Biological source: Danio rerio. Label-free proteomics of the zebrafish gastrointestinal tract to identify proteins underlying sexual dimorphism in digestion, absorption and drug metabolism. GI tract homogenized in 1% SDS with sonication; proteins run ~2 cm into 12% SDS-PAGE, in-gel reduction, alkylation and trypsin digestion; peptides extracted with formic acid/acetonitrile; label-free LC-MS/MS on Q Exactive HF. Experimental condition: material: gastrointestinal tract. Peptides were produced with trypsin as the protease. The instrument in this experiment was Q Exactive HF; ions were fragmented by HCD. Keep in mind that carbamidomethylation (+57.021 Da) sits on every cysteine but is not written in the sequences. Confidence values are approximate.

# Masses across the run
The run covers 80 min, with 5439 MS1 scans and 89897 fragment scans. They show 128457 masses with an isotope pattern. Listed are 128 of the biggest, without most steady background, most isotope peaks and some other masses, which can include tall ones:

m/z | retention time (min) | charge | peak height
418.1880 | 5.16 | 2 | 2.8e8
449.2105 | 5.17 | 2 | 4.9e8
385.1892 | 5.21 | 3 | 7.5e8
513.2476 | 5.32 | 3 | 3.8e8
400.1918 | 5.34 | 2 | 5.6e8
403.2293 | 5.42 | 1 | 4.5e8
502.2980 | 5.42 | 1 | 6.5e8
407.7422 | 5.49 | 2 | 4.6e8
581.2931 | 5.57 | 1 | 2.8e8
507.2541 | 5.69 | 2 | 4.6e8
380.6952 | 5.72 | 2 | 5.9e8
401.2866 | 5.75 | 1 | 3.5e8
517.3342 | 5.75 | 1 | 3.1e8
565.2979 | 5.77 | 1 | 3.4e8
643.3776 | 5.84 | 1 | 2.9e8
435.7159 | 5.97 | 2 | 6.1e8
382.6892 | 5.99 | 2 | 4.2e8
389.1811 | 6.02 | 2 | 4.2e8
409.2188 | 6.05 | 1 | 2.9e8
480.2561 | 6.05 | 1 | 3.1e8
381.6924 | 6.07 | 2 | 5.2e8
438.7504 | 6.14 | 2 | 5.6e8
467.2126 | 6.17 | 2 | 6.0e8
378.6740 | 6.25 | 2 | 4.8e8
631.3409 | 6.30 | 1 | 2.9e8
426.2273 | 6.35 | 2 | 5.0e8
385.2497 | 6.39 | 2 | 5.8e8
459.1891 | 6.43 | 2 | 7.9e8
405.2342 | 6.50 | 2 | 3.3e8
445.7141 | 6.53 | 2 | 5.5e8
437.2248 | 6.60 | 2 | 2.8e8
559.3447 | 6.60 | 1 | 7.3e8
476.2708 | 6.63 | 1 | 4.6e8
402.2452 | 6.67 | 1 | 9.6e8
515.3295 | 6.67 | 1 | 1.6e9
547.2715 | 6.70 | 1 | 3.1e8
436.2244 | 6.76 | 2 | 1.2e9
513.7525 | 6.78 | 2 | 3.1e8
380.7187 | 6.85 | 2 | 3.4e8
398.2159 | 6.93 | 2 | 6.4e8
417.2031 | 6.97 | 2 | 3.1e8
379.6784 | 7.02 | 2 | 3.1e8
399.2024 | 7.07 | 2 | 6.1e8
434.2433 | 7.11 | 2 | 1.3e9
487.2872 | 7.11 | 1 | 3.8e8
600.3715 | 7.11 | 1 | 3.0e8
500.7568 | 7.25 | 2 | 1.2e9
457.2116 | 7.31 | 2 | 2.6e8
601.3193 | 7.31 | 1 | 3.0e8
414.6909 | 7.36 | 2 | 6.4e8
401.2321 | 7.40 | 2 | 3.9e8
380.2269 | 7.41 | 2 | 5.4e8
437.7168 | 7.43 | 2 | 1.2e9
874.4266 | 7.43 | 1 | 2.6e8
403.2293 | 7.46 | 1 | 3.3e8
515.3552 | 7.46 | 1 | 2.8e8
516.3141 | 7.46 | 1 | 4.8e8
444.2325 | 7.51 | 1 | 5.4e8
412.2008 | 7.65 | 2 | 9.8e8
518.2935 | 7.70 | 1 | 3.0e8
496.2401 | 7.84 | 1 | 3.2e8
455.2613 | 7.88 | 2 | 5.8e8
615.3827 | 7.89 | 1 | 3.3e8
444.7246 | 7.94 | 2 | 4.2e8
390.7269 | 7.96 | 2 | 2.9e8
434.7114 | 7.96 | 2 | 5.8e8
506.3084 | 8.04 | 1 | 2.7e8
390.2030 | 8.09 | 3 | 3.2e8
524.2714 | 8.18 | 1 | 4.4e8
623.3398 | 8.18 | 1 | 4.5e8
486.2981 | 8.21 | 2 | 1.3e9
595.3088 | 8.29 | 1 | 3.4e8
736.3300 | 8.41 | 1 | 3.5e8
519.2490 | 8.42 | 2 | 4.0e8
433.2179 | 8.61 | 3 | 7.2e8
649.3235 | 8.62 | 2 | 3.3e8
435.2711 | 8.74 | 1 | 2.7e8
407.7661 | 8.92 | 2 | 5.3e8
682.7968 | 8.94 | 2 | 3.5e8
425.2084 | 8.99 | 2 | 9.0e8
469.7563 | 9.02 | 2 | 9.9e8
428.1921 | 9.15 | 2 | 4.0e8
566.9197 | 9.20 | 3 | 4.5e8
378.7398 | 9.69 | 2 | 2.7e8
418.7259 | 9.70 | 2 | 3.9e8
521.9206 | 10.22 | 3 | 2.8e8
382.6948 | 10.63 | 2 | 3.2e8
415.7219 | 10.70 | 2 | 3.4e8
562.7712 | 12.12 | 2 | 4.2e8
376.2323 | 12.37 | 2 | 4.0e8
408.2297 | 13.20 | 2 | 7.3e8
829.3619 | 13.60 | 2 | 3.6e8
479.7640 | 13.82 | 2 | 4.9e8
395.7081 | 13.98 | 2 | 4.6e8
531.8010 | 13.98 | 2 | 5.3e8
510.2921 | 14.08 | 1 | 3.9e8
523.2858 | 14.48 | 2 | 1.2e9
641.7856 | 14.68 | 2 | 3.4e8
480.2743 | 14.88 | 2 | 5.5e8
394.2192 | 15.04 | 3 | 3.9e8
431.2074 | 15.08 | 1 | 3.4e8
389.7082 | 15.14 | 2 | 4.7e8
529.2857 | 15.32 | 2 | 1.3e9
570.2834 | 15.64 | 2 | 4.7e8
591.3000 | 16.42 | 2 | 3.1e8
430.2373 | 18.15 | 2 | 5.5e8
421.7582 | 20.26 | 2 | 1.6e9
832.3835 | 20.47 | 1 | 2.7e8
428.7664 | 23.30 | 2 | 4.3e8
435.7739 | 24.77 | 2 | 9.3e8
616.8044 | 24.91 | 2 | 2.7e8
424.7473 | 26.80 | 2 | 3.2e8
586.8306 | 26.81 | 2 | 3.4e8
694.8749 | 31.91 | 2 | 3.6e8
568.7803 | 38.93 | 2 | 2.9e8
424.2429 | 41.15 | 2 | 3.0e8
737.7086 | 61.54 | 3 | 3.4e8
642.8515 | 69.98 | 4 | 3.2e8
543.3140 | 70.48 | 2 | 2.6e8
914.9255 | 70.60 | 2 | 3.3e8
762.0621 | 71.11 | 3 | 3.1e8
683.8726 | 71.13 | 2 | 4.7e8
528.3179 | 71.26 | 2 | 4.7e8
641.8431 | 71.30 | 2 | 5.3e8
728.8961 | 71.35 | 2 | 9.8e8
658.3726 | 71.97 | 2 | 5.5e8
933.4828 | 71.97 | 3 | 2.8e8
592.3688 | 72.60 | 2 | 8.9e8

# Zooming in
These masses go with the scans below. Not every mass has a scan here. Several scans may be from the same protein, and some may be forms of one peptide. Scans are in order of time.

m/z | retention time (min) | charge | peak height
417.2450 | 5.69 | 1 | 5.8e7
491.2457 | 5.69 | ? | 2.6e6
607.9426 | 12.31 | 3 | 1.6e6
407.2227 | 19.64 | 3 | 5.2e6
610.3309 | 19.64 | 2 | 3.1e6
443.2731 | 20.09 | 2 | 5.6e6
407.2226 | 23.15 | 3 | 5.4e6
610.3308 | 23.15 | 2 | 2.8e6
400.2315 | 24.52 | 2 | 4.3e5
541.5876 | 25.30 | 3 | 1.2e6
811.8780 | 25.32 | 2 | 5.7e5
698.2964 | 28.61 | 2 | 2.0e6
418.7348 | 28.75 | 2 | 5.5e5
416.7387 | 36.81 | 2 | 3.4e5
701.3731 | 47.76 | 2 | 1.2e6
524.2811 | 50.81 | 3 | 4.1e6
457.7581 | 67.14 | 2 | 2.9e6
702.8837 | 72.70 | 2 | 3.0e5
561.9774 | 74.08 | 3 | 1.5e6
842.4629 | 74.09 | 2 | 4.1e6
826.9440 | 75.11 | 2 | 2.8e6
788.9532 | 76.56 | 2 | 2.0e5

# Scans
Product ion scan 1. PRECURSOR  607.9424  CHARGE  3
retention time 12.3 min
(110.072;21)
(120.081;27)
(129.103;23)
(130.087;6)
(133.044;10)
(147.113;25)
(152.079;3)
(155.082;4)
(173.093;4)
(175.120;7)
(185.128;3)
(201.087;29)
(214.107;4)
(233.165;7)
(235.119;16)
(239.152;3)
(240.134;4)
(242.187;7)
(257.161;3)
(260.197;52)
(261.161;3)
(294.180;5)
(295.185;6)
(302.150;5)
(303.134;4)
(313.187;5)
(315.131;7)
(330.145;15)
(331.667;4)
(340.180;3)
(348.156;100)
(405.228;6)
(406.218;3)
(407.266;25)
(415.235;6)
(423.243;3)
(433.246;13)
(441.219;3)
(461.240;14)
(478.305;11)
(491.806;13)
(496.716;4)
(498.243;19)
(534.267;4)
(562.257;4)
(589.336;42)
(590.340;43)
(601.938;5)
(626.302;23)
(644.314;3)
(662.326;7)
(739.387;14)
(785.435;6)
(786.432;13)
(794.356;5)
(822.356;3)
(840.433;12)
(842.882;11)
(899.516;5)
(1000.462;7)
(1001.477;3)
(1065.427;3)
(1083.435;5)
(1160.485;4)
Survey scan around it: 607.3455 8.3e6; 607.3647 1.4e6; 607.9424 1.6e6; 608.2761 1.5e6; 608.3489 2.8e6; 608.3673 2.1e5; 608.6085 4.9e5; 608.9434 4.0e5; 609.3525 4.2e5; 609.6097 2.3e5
Explained peaks:
ion	m/z
y1	175.120
y3	441.219
y4	498.243
y5	626.302
y6	739.387
y7	840.433
y8	1000.462
y9	1160.485
y13(2+)	794.356
y14(2+)	842.882
y14(3+)	562.257
b2	235.119
b4	405.228
b5	534.267
b6	662.326
b6(2+)	331.667
b7	822.356
b9	1083.435
b6-H2O	644.314
b9-H2O	1065.427
parent-H2O(3+)	601.938
imm(H)	110.072
imm(C(cam))	133.044
Possible peptides:
  HPGIEQCCTLQGHER	near certain

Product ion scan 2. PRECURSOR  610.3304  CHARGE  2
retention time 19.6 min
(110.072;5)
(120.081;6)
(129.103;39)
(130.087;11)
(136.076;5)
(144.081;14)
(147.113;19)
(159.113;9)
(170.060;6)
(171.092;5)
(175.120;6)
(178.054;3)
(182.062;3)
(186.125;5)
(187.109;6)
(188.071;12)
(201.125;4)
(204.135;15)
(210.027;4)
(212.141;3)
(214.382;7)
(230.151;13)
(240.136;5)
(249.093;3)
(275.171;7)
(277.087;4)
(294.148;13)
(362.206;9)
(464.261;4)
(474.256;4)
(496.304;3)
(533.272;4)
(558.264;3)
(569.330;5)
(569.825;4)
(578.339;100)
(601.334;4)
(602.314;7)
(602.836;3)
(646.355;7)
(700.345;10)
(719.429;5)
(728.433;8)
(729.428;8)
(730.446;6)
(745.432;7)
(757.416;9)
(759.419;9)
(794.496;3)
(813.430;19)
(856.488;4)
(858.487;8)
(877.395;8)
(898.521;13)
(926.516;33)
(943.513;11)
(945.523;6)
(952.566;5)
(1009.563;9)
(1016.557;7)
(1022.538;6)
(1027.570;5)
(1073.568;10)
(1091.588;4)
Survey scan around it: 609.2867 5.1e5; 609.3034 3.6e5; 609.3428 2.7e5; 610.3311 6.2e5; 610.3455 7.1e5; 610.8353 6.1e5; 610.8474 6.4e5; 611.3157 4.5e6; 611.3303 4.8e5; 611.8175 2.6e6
Explained peaks:
ion	m/z
y1	147.113
y2	294.148
b2	187.109
b4	474.256
b6	700.345
b7	813.430
b8	926.516
y1-H2O	129.103
y1-NH3	130.087
y2-CH4SO	230.151
a2	159.113
a8	898.521
parent-H2O(2+)	601.334
Possible peptides:
  SVMRPELIM[+15.9949]K	near certain

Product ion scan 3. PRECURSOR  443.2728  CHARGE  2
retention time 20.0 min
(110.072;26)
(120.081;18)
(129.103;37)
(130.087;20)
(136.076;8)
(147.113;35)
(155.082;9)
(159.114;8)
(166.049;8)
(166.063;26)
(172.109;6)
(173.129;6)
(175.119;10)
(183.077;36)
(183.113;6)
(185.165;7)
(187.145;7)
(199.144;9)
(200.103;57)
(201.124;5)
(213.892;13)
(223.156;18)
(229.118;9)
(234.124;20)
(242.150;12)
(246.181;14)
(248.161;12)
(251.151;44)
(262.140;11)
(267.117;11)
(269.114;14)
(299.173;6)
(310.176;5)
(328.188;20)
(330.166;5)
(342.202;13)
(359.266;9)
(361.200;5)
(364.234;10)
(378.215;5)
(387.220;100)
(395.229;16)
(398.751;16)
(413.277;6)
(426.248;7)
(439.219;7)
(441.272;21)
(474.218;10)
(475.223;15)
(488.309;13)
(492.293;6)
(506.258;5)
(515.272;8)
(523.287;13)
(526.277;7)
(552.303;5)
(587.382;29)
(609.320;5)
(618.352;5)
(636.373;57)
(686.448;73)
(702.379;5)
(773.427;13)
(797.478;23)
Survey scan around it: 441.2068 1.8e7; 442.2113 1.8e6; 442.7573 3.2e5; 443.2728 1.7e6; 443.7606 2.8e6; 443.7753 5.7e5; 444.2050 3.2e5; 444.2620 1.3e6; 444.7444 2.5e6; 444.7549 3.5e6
Explained peaks:
ion	m/z
y1	147.113
y2	246.181
y3	359.266
y4	488.309
y5	587.382
y6	686.448
b2	200.103
b3	299.173
y1-H2O	129.103
y1-NH3	130.087
y7-NH3	797.478
y7-H2O(2+)	398.751
b2-NH3	183.077
a2	172.109
internal VVE-H2O	310.176
internal VVE	328.188
internal VEL	342.202
internal VVEL	441.272
Possible peptides:
  AQVVELVK	near certain
Probable second peptide in the scan: IHLQFTK (2+), giving y2 248.161, b2 251.151, b3 364.234, y3 395.229, b4 492.293, y4 523.287, y5 636.373, y6 773.427

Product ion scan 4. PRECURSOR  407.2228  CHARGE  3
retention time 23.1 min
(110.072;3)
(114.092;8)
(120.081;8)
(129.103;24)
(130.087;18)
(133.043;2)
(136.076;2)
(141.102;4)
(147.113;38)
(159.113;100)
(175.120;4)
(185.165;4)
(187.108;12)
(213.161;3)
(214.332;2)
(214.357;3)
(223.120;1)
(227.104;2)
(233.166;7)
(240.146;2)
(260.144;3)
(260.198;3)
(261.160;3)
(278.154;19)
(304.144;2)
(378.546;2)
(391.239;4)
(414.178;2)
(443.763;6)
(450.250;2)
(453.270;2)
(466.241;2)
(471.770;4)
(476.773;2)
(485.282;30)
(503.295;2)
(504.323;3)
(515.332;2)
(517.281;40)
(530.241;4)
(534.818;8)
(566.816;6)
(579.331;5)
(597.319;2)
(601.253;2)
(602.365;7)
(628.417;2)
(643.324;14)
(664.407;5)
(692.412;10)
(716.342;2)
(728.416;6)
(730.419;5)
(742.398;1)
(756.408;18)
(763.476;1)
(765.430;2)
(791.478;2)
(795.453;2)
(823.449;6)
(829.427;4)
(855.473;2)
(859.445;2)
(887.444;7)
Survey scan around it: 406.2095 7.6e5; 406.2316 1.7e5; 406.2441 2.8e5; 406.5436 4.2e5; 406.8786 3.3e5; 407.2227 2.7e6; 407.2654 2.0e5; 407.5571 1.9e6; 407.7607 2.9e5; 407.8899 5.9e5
Explained peaks:
ion	m/z
y1	147.113
y2	278.154
y3	391.239
y4	504.323
y6	730.419
y7(2+)	443.763
y8(2+)	517.281
y9(2+)	566.816
b2	187.108
b6	716.342
b7	829.427
y1-H2O	129.103
y1-NH3	130.087
y2-H2O	260.144
y8-CH4SO(2+)	485.282
y9-CH4SO(2+)	534.818
b7-CH4SO	765.430
a2	159.113
internal PE	227.104
internal M[+15.9949]R	304.144
internal PELI	453.270
internal M[+15.9949]RPE	530.241
Possible peptides:
  SVM[+15.9949]RPELIMK	near certain

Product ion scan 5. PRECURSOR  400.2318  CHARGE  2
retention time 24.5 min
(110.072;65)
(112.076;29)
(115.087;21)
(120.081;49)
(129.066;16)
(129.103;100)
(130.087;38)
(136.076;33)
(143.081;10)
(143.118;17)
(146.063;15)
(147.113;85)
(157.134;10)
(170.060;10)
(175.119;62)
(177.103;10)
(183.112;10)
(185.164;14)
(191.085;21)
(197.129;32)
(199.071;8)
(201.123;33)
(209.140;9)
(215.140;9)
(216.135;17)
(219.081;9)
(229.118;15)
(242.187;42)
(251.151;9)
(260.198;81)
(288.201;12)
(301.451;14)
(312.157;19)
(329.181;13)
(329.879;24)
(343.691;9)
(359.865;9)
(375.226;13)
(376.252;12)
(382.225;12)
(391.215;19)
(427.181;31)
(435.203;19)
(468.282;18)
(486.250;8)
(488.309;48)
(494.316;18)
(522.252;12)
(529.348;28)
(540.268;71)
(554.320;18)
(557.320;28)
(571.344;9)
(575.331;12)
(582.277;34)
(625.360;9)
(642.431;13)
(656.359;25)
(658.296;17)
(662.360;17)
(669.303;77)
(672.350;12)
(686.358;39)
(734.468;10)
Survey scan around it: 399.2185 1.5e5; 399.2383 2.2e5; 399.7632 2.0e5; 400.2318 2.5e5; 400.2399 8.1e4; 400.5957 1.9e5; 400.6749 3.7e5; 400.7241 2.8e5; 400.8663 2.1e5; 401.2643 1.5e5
Explained peaks:
ion	m/z
y1	147.113
y2	260.198
y4	488.309
b2	199.071
b3	312.157
b4	427.181
b5	540.268
y1-H2O	129.103
y1-NH3	130.087
y2-H2O	242.187
b5-H2O	522.252
Possible peptides:
  [-17.0265]-QSIDLLK	long shot
  [-17.0265]-QSLDLLK	long shot

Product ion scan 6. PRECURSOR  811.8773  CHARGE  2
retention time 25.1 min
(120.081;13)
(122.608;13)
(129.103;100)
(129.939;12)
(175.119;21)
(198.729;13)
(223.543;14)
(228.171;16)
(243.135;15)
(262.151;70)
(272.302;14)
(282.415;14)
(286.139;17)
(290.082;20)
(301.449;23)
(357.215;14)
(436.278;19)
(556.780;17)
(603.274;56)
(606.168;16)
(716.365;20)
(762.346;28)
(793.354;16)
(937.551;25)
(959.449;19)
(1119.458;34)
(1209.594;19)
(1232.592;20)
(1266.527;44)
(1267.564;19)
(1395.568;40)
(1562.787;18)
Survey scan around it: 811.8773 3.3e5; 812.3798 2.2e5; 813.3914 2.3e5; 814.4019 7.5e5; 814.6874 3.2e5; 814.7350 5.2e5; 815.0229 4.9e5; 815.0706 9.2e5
Explained peaks:
ion	m/z
y1	175.119
y2	262.151
y5	603.274
y6	716.365
y8	959.449
y10	1266.527
y11	1395.568
y12(2+)	762.346
b2	228.171
b3	357.215
b6	793.354
internal CE	290.082
imm(F)	120.081
Possible peptides:
  VKEFCENLPEDSR	near certain

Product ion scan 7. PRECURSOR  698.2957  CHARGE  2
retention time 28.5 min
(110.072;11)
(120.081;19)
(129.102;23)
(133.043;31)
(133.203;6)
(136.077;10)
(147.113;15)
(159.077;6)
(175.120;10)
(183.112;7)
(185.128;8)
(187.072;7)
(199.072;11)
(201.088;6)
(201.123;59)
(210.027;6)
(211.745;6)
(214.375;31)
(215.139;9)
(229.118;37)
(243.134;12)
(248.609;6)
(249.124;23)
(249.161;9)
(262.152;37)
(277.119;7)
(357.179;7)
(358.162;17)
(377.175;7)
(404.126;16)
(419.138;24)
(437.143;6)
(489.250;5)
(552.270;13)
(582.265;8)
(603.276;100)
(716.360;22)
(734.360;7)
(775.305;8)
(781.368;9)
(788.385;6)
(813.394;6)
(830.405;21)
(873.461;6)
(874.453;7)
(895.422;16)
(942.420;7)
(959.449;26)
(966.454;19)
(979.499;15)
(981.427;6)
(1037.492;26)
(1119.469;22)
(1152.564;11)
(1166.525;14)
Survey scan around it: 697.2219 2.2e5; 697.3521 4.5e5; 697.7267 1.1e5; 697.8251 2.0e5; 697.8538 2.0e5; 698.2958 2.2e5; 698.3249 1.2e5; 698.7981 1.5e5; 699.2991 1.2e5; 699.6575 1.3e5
Compared with scan 6, the neutral mass is about 227.16 Da lighter. Shared peaks include that scan's y1, y2, y5, y6 and y8.
Explained peaks:
ion	m/z
y1	175.120
y2	262.152
y3	377.175
y5	603.276
y6	716.360
y7	830.405
y8	959.449
y9	1119.469
b2	277.119
y8-NH3	942.420
b3-H2O	419.138
b6-H2O	775.305
a2	249.124
internal ENL	357.179
internal CEN	404.126
imm(F)	120.081
imm(C(cam))	133.043
Possible peptides:
  EFCENLPEDSR	near certain
Probable second peptide in the scan: DLEAANTQFEEK (2+), giving y1 147.113, b2 229.118, b3 358.162, y4 552.270, y7 895.422, y8 966.454, y9 1037.492

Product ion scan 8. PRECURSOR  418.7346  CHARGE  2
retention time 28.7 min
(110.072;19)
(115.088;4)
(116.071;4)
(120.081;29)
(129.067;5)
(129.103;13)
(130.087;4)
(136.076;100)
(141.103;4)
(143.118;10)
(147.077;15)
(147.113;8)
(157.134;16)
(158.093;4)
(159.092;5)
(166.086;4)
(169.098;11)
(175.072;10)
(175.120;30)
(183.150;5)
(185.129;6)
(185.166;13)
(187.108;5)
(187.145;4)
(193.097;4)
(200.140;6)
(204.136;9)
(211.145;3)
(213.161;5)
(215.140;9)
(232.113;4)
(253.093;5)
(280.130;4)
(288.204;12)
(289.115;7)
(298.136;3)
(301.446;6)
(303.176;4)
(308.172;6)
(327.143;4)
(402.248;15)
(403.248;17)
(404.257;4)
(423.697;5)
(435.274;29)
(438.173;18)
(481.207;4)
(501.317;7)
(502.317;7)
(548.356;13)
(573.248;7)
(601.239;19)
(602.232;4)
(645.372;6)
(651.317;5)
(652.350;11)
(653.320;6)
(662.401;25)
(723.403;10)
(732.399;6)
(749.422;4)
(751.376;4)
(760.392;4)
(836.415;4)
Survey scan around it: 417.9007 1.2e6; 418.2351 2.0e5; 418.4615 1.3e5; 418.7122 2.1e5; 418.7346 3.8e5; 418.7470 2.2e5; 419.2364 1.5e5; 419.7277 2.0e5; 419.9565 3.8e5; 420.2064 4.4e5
Explained peaks:
ion	m/z
y1	175.120
y2	288.204
y3	435.274
y4	548.356
y5	662.401
b2	175.072
b3	289.115
y1-NH3	158.093
y5-NH3	645.372
y6-NH3	732.399
a2	147.077
imm(F)	120.081
Possible peptides:
  SSNIFLR	near certain

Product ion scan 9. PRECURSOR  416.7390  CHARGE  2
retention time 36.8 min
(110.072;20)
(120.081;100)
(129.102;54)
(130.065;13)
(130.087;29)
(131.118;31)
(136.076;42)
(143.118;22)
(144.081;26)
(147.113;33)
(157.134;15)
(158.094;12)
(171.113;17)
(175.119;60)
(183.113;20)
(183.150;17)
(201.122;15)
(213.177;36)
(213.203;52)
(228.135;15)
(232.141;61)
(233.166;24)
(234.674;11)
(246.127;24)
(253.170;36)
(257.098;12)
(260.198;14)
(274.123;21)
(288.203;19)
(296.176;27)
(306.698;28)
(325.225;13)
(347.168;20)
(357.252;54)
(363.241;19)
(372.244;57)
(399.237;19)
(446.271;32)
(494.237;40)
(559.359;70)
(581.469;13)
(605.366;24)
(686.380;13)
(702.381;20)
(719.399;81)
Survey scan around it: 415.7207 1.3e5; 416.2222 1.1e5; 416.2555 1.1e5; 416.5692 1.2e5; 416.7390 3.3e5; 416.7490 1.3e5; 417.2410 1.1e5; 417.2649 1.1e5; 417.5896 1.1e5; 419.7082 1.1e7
Explained peaks:
ion	m/z
y1	175.119
y2	288.203
y4	446.271
y5	559.359
y6	719.399
b2	274.123
y1-NH3	158.094
a2	246.127
Possible peptides:
  LCLASLR	very likely

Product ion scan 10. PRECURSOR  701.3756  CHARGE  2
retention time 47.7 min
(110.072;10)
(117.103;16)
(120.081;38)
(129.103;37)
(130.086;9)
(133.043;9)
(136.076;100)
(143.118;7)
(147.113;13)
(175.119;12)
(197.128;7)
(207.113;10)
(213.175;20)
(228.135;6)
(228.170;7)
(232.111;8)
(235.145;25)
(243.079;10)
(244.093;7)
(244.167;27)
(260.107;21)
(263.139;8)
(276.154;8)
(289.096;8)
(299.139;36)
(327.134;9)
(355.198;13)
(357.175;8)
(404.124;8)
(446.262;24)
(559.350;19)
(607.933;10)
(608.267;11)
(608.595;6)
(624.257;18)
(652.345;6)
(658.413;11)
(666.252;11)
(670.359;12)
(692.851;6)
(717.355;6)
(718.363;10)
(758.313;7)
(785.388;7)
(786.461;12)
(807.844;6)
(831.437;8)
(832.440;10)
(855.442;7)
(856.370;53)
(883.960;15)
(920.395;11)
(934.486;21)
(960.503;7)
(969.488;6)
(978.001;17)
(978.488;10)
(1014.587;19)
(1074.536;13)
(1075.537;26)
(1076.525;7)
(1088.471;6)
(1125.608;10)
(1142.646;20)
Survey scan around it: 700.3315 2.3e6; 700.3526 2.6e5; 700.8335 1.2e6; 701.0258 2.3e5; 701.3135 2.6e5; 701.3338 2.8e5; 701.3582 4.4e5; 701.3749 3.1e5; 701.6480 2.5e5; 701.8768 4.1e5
Explained peaks:
ion	m/z
y1	147.113
y2	276.154
y4	446.262
y5	559.350
y6	658.413
y9	1014.587
y10	1142.646
b2	260.107
y1-H2O	129.103
y1-NH3	130.086
a2	232.111
imm(C(cam))	133.043
Possible peptides:
  VCQDLQVIGIEK	near certain

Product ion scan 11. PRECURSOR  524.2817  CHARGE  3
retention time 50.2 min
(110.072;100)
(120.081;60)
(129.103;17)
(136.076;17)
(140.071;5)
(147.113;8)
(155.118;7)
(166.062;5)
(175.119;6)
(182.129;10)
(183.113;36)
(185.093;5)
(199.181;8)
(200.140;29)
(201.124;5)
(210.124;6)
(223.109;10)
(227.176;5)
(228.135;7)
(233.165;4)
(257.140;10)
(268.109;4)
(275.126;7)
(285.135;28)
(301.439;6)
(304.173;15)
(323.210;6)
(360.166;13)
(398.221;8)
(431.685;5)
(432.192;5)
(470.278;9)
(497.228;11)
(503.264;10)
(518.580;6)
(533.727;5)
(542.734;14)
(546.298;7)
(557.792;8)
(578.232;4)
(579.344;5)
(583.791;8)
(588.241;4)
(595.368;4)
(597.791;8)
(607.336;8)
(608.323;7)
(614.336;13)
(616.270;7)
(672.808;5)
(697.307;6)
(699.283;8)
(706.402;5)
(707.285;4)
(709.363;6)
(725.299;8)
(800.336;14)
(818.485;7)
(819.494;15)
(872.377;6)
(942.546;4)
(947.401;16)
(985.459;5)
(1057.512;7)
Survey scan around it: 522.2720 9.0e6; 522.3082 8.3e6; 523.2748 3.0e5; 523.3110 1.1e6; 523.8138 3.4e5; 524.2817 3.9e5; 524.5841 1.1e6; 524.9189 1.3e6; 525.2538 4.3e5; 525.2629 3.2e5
Explained peaks:
ion	m/z
y1	147.113
y4	503.264
y9(2+)	557.792
y10(2+)	614.336
y1-H2O	129.103
imm(H)	110.072
Possible peptides:
  ETIIM[+15.9949]THILPCVK	very likely

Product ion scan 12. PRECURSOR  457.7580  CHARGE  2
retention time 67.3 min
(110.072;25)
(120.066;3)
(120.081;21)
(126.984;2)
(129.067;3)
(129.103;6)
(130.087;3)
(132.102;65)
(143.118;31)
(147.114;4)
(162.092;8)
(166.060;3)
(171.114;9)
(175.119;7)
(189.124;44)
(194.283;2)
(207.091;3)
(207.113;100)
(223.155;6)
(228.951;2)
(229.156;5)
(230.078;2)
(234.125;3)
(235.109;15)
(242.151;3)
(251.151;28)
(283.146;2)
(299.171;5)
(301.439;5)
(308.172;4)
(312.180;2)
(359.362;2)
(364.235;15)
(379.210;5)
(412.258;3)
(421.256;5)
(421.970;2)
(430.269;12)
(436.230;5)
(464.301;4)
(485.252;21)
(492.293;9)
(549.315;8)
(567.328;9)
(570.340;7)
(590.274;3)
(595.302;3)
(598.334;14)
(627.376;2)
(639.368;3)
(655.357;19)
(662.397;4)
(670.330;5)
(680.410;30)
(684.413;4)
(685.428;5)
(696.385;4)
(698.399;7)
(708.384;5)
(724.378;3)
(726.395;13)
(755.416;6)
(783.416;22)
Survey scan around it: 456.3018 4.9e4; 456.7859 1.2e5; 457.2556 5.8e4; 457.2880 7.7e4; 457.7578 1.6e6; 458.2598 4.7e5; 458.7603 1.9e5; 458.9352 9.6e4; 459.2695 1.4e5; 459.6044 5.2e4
Explained peaks:
ion	m/z
y1	132.102
y2	189.124
y5	430.269
y6	567.328
y7	680.410
b2	235.109
b4	485.252
b5	598.334
b6	655.357
b7	726.395
b8	783.416
y2-H2O	171.114
y3-H2O	242.151
y4-H2O	299.171
b4-H2O(2+)	234.125
b7-H2O	708.384
a2	207.113
a5	570.340
a7	698.399
internal GA	129.067
internal LH-CO	223.155
internal LH	251.151
internal HLG	308.172
internal LHL	364.235
internal HLGA	379.210
internal LHLG	421.256
imm(H)	110.072
imm(F)	120.081
Possible peptides:
  SFLHLGAGL	near certain

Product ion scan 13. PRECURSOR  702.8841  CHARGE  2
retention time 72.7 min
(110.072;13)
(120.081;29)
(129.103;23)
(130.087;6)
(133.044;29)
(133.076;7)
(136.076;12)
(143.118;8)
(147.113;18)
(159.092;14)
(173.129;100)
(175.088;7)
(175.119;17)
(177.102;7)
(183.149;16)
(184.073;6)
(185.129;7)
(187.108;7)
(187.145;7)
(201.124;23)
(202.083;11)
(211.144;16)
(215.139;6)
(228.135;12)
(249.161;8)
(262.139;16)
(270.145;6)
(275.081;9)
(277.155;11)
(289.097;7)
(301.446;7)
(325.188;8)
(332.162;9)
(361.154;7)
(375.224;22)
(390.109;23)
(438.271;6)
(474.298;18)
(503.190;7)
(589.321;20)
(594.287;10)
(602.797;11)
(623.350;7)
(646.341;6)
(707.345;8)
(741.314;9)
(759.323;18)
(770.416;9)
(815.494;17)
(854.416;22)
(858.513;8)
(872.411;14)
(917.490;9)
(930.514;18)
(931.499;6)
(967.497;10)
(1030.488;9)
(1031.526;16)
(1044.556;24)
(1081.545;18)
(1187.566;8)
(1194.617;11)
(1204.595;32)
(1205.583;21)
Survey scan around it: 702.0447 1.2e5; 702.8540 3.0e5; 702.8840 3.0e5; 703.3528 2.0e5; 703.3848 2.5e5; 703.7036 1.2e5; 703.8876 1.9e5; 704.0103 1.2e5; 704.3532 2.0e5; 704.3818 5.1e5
Explained peaks:
ion	m/z
y1	175.119
y5	707.345
y6	854.416
y7	967.497
y8	1081.545
y9	1194.617
y10(2+)	646.341
b2	211.144
b4	438.271
a2	183.149
imm(F)	120.081
Possible peptides:
  LPLNLFEQFQR	toss-up
  LPINLFEQFQR	toss-up

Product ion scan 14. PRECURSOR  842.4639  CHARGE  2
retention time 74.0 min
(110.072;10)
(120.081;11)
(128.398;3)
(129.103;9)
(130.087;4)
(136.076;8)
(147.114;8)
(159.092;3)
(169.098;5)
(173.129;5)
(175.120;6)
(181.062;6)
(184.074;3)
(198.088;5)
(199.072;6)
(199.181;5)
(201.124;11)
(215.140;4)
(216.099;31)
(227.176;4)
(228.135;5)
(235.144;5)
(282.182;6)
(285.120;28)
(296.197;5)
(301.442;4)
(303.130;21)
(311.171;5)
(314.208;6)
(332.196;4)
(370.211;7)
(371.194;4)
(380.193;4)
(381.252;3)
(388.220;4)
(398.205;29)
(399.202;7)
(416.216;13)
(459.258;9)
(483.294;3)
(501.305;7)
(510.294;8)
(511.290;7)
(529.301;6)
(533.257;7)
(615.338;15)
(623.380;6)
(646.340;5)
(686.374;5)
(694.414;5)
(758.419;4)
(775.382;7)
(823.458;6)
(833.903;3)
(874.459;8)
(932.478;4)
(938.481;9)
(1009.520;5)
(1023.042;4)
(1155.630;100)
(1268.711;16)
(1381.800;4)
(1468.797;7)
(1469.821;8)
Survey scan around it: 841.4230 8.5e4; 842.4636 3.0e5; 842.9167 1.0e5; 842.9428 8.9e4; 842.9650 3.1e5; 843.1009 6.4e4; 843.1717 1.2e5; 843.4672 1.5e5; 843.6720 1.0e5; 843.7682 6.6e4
Explained peaks:
ion	m/z
y1	147.114
y5	533.257
y6	646.340
y7	775.382
y8	874.459
y11	1155.630
y12	1268.711
y13	1381.800
b2	216.099
b3	303.130
b4	416.216
b5	529.301
y1-H2O	129.103
y1-NH3	130.087
y2-NH3	201.124
b2-H2O	198.088
b2-NH3	199.072
b3-H2O	285.120
b4-H2O	398.205
b5-H2O	511.290
a4	388.220
a5	501.305
internal PA	169.098
internal LL-CO	199.181
internal LL	227.176
internal LPA	282.182
internal SLL-H2O	296.197
internal SLL	314.208
internal PAIV	381.252
internal PAIVE	510.294
internal PAIVEL	623.380
Possible peptides:
  SQSLLPAIVELAEDAK	near certain

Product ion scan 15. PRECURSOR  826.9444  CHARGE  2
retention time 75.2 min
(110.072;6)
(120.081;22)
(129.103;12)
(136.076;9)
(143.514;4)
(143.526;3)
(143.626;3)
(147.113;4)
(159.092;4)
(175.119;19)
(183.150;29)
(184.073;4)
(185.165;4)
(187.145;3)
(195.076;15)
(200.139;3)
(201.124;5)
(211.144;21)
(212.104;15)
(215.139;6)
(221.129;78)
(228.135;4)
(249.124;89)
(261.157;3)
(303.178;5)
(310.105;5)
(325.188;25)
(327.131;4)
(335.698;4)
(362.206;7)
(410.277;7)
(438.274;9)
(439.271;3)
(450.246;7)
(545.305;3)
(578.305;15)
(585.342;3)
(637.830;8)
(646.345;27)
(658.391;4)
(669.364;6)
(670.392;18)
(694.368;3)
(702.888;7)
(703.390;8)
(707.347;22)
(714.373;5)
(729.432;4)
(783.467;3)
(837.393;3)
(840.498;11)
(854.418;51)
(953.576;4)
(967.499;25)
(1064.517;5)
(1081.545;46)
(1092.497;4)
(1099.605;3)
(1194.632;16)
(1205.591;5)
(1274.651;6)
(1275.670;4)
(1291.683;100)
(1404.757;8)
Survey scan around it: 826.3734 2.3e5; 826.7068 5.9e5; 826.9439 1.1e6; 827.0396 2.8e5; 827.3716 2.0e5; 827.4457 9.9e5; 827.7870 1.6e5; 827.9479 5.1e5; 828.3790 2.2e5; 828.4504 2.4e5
Explained peaks:
ion	m/z
y1	175.119
y2	303.178
y3	450.246
y4	578.305
y5	707.347
y6	854.418
y7	967.499
y8	1081.545
y9	1194.632
y10	1291.683
y10(2+)	646.345
y11	1404.757
y11(2+)	702.888
b2	249.124
b3	362.206
y6-NH3	837.393
y8-NH3	1064.517
y10-NH3	1274.651
y10-NH3(2+)	637.830
y11-NH3(2+)	694.368
b6-NH3	669.364
a2	221.129
internal LP-CO	183.150
internal IN-CO	200.139
internal LP	211.144
internal IN	228.135
internal PIN	325.188
internal LPIN	438.274
internal PINLF	585.342
imm(F)	120.081
y11(2+) M+1	703.390
Possible peptides:
  TFLPINLFEQFQR	toss-up
  TFLPLNLFEQFQR	toss-up

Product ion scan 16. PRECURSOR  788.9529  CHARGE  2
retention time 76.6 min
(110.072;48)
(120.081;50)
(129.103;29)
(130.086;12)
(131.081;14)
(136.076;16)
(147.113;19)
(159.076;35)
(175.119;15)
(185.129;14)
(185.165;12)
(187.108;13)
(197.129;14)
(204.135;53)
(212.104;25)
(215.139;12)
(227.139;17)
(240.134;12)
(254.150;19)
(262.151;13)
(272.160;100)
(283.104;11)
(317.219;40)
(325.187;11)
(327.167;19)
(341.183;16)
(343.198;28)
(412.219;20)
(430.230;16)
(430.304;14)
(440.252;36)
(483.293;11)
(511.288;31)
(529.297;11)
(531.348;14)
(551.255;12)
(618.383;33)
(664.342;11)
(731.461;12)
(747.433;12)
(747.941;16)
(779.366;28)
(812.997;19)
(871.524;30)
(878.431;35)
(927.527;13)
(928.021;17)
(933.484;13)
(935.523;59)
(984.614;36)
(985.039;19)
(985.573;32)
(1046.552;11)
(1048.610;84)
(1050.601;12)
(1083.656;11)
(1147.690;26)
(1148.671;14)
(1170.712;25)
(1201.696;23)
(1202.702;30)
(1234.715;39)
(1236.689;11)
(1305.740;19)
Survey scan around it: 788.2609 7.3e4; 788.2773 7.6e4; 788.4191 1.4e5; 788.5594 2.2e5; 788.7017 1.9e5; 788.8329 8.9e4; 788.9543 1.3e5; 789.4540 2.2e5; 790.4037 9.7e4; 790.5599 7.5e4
Explained peaks:
ion	m/z
y1	147.113
y2	204.135
y3	317.219
y4	430.304
y5	531.348
y6	618.383
y7	731.461
y9	935.523
y10	1048.610
y11	1147.690
y12	1234.715
y13	1305.740
b2	159.076
b3	272.160
b4	343.198
b5	430.230
b6	529.297
b11	1046.552
y1-H2O	129.103
y1-NH3	130.086
y2-NH3	187.108
y9-CH4SO	871.524
y10-CH4SO	984.614
y12-CH4SO	1170.712
b3-H2O	254.150
b4-H2O	325.187
b5-H2O	412.219
b6-H2O	511.288
a2	131.081
internal AL	185.129
internal TI-H2O	197.129
internal TI	215.139
Possible peptides:
  SALASVIM[+15.9949]GLSTILGK	near certain

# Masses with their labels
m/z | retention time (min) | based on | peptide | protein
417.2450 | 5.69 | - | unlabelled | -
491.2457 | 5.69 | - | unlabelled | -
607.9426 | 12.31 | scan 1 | HPGIEQCCTLQGHER | Vitamin D-binding protein (A0A0R4ITN2)
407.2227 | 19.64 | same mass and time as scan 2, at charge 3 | SVMRPELIM[+15.9949]K | atp6v0ca
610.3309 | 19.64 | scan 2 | SVMRPELIM[+15.9949]K | atp6v0ca
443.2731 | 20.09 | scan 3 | AQVVELVK | atp8b5b
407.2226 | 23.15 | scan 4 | SVM[+15.9949]RPELIMK | atp6v0ca
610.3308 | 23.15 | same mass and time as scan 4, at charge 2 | SVM[+15.9949]RPELIMK | atp6v0ca
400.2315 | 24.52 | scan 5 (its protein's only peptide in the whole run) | [-17.0265]-QSIDLLK (only a guess) | arhgef12b, if the peptide is right (rests on one peptide)
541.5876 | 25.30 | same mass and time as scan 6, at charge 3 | VKEFCENLPEDSR | ppp2r1ba
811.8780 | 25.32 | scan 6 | VKEFCENLPEDSR | ppp2r1ba
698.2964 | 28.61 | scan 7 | EFCENLPEDSR | ppp2r1ba
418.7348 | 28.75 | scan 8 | SSNIFLR | Vitamin D-binding protein (A0A0R4ITN2)
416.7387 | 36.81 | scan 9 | LCLASLR | Vitamin D-binding protein (A0A0R4ITN2)
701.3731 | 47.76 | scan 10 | VCQDLQVIGIEK | Vitamin D-binding protein (A0A0R4ITN2)
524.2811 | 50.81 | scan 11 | ETIIM[+15.9949]THILPCVK | ppp2r1ba
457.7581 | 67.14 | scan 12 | SFLHLGAGL | atp6v0ca
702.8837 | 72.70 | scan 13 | LPLNLFEQFQR (I or L uncertain) | atp8b5b
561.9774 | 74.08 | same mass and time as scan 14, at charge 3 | SQSLLPAIVELAEDAK | ppp2r1ba
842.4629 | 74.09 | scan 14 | SQSLLPAIVELAEDAK | ppp2r1ba
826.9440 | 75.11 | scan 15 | TFLPINLFEQFQR (I or L uncertain) | atp8b5b
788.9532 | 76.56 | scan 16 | SALASVIM[+15.9949]GLSTILGK | ppp2r1ba

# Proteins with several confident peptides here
- Scans 1, 8, 9 and 10: 4 peptides of Vitamin D-binding protein (gc, A0A0R4ITN2). These scans cover residues 29-40, 106-120, 122-128 and 209-215 of its 465 residues.
- Scans 2, 4 and 12: 2 peptides of V-type proton ATPase proteolipid subunit (atp6v0ca, F1QSP4). These scans cover residues 43-52 and 87-95 of its 154 residues.
- Scans 3, 13 and 15: 3 peptides of Phospholipid-transporting ATPase (atp8b5b, A0A0G2LAJ5). These scans cover residues 50-62 and 801-808 of its 1189 residues.
- Scans 6, 7, 11, 14 and 16: 5 peptides of Protein phosphatase 2, regulatory subunit A, beta a (ppp2r1ba, A5PMV7). These scans cover residues 306-331, 343-358 and 401-416 of its 589 residues.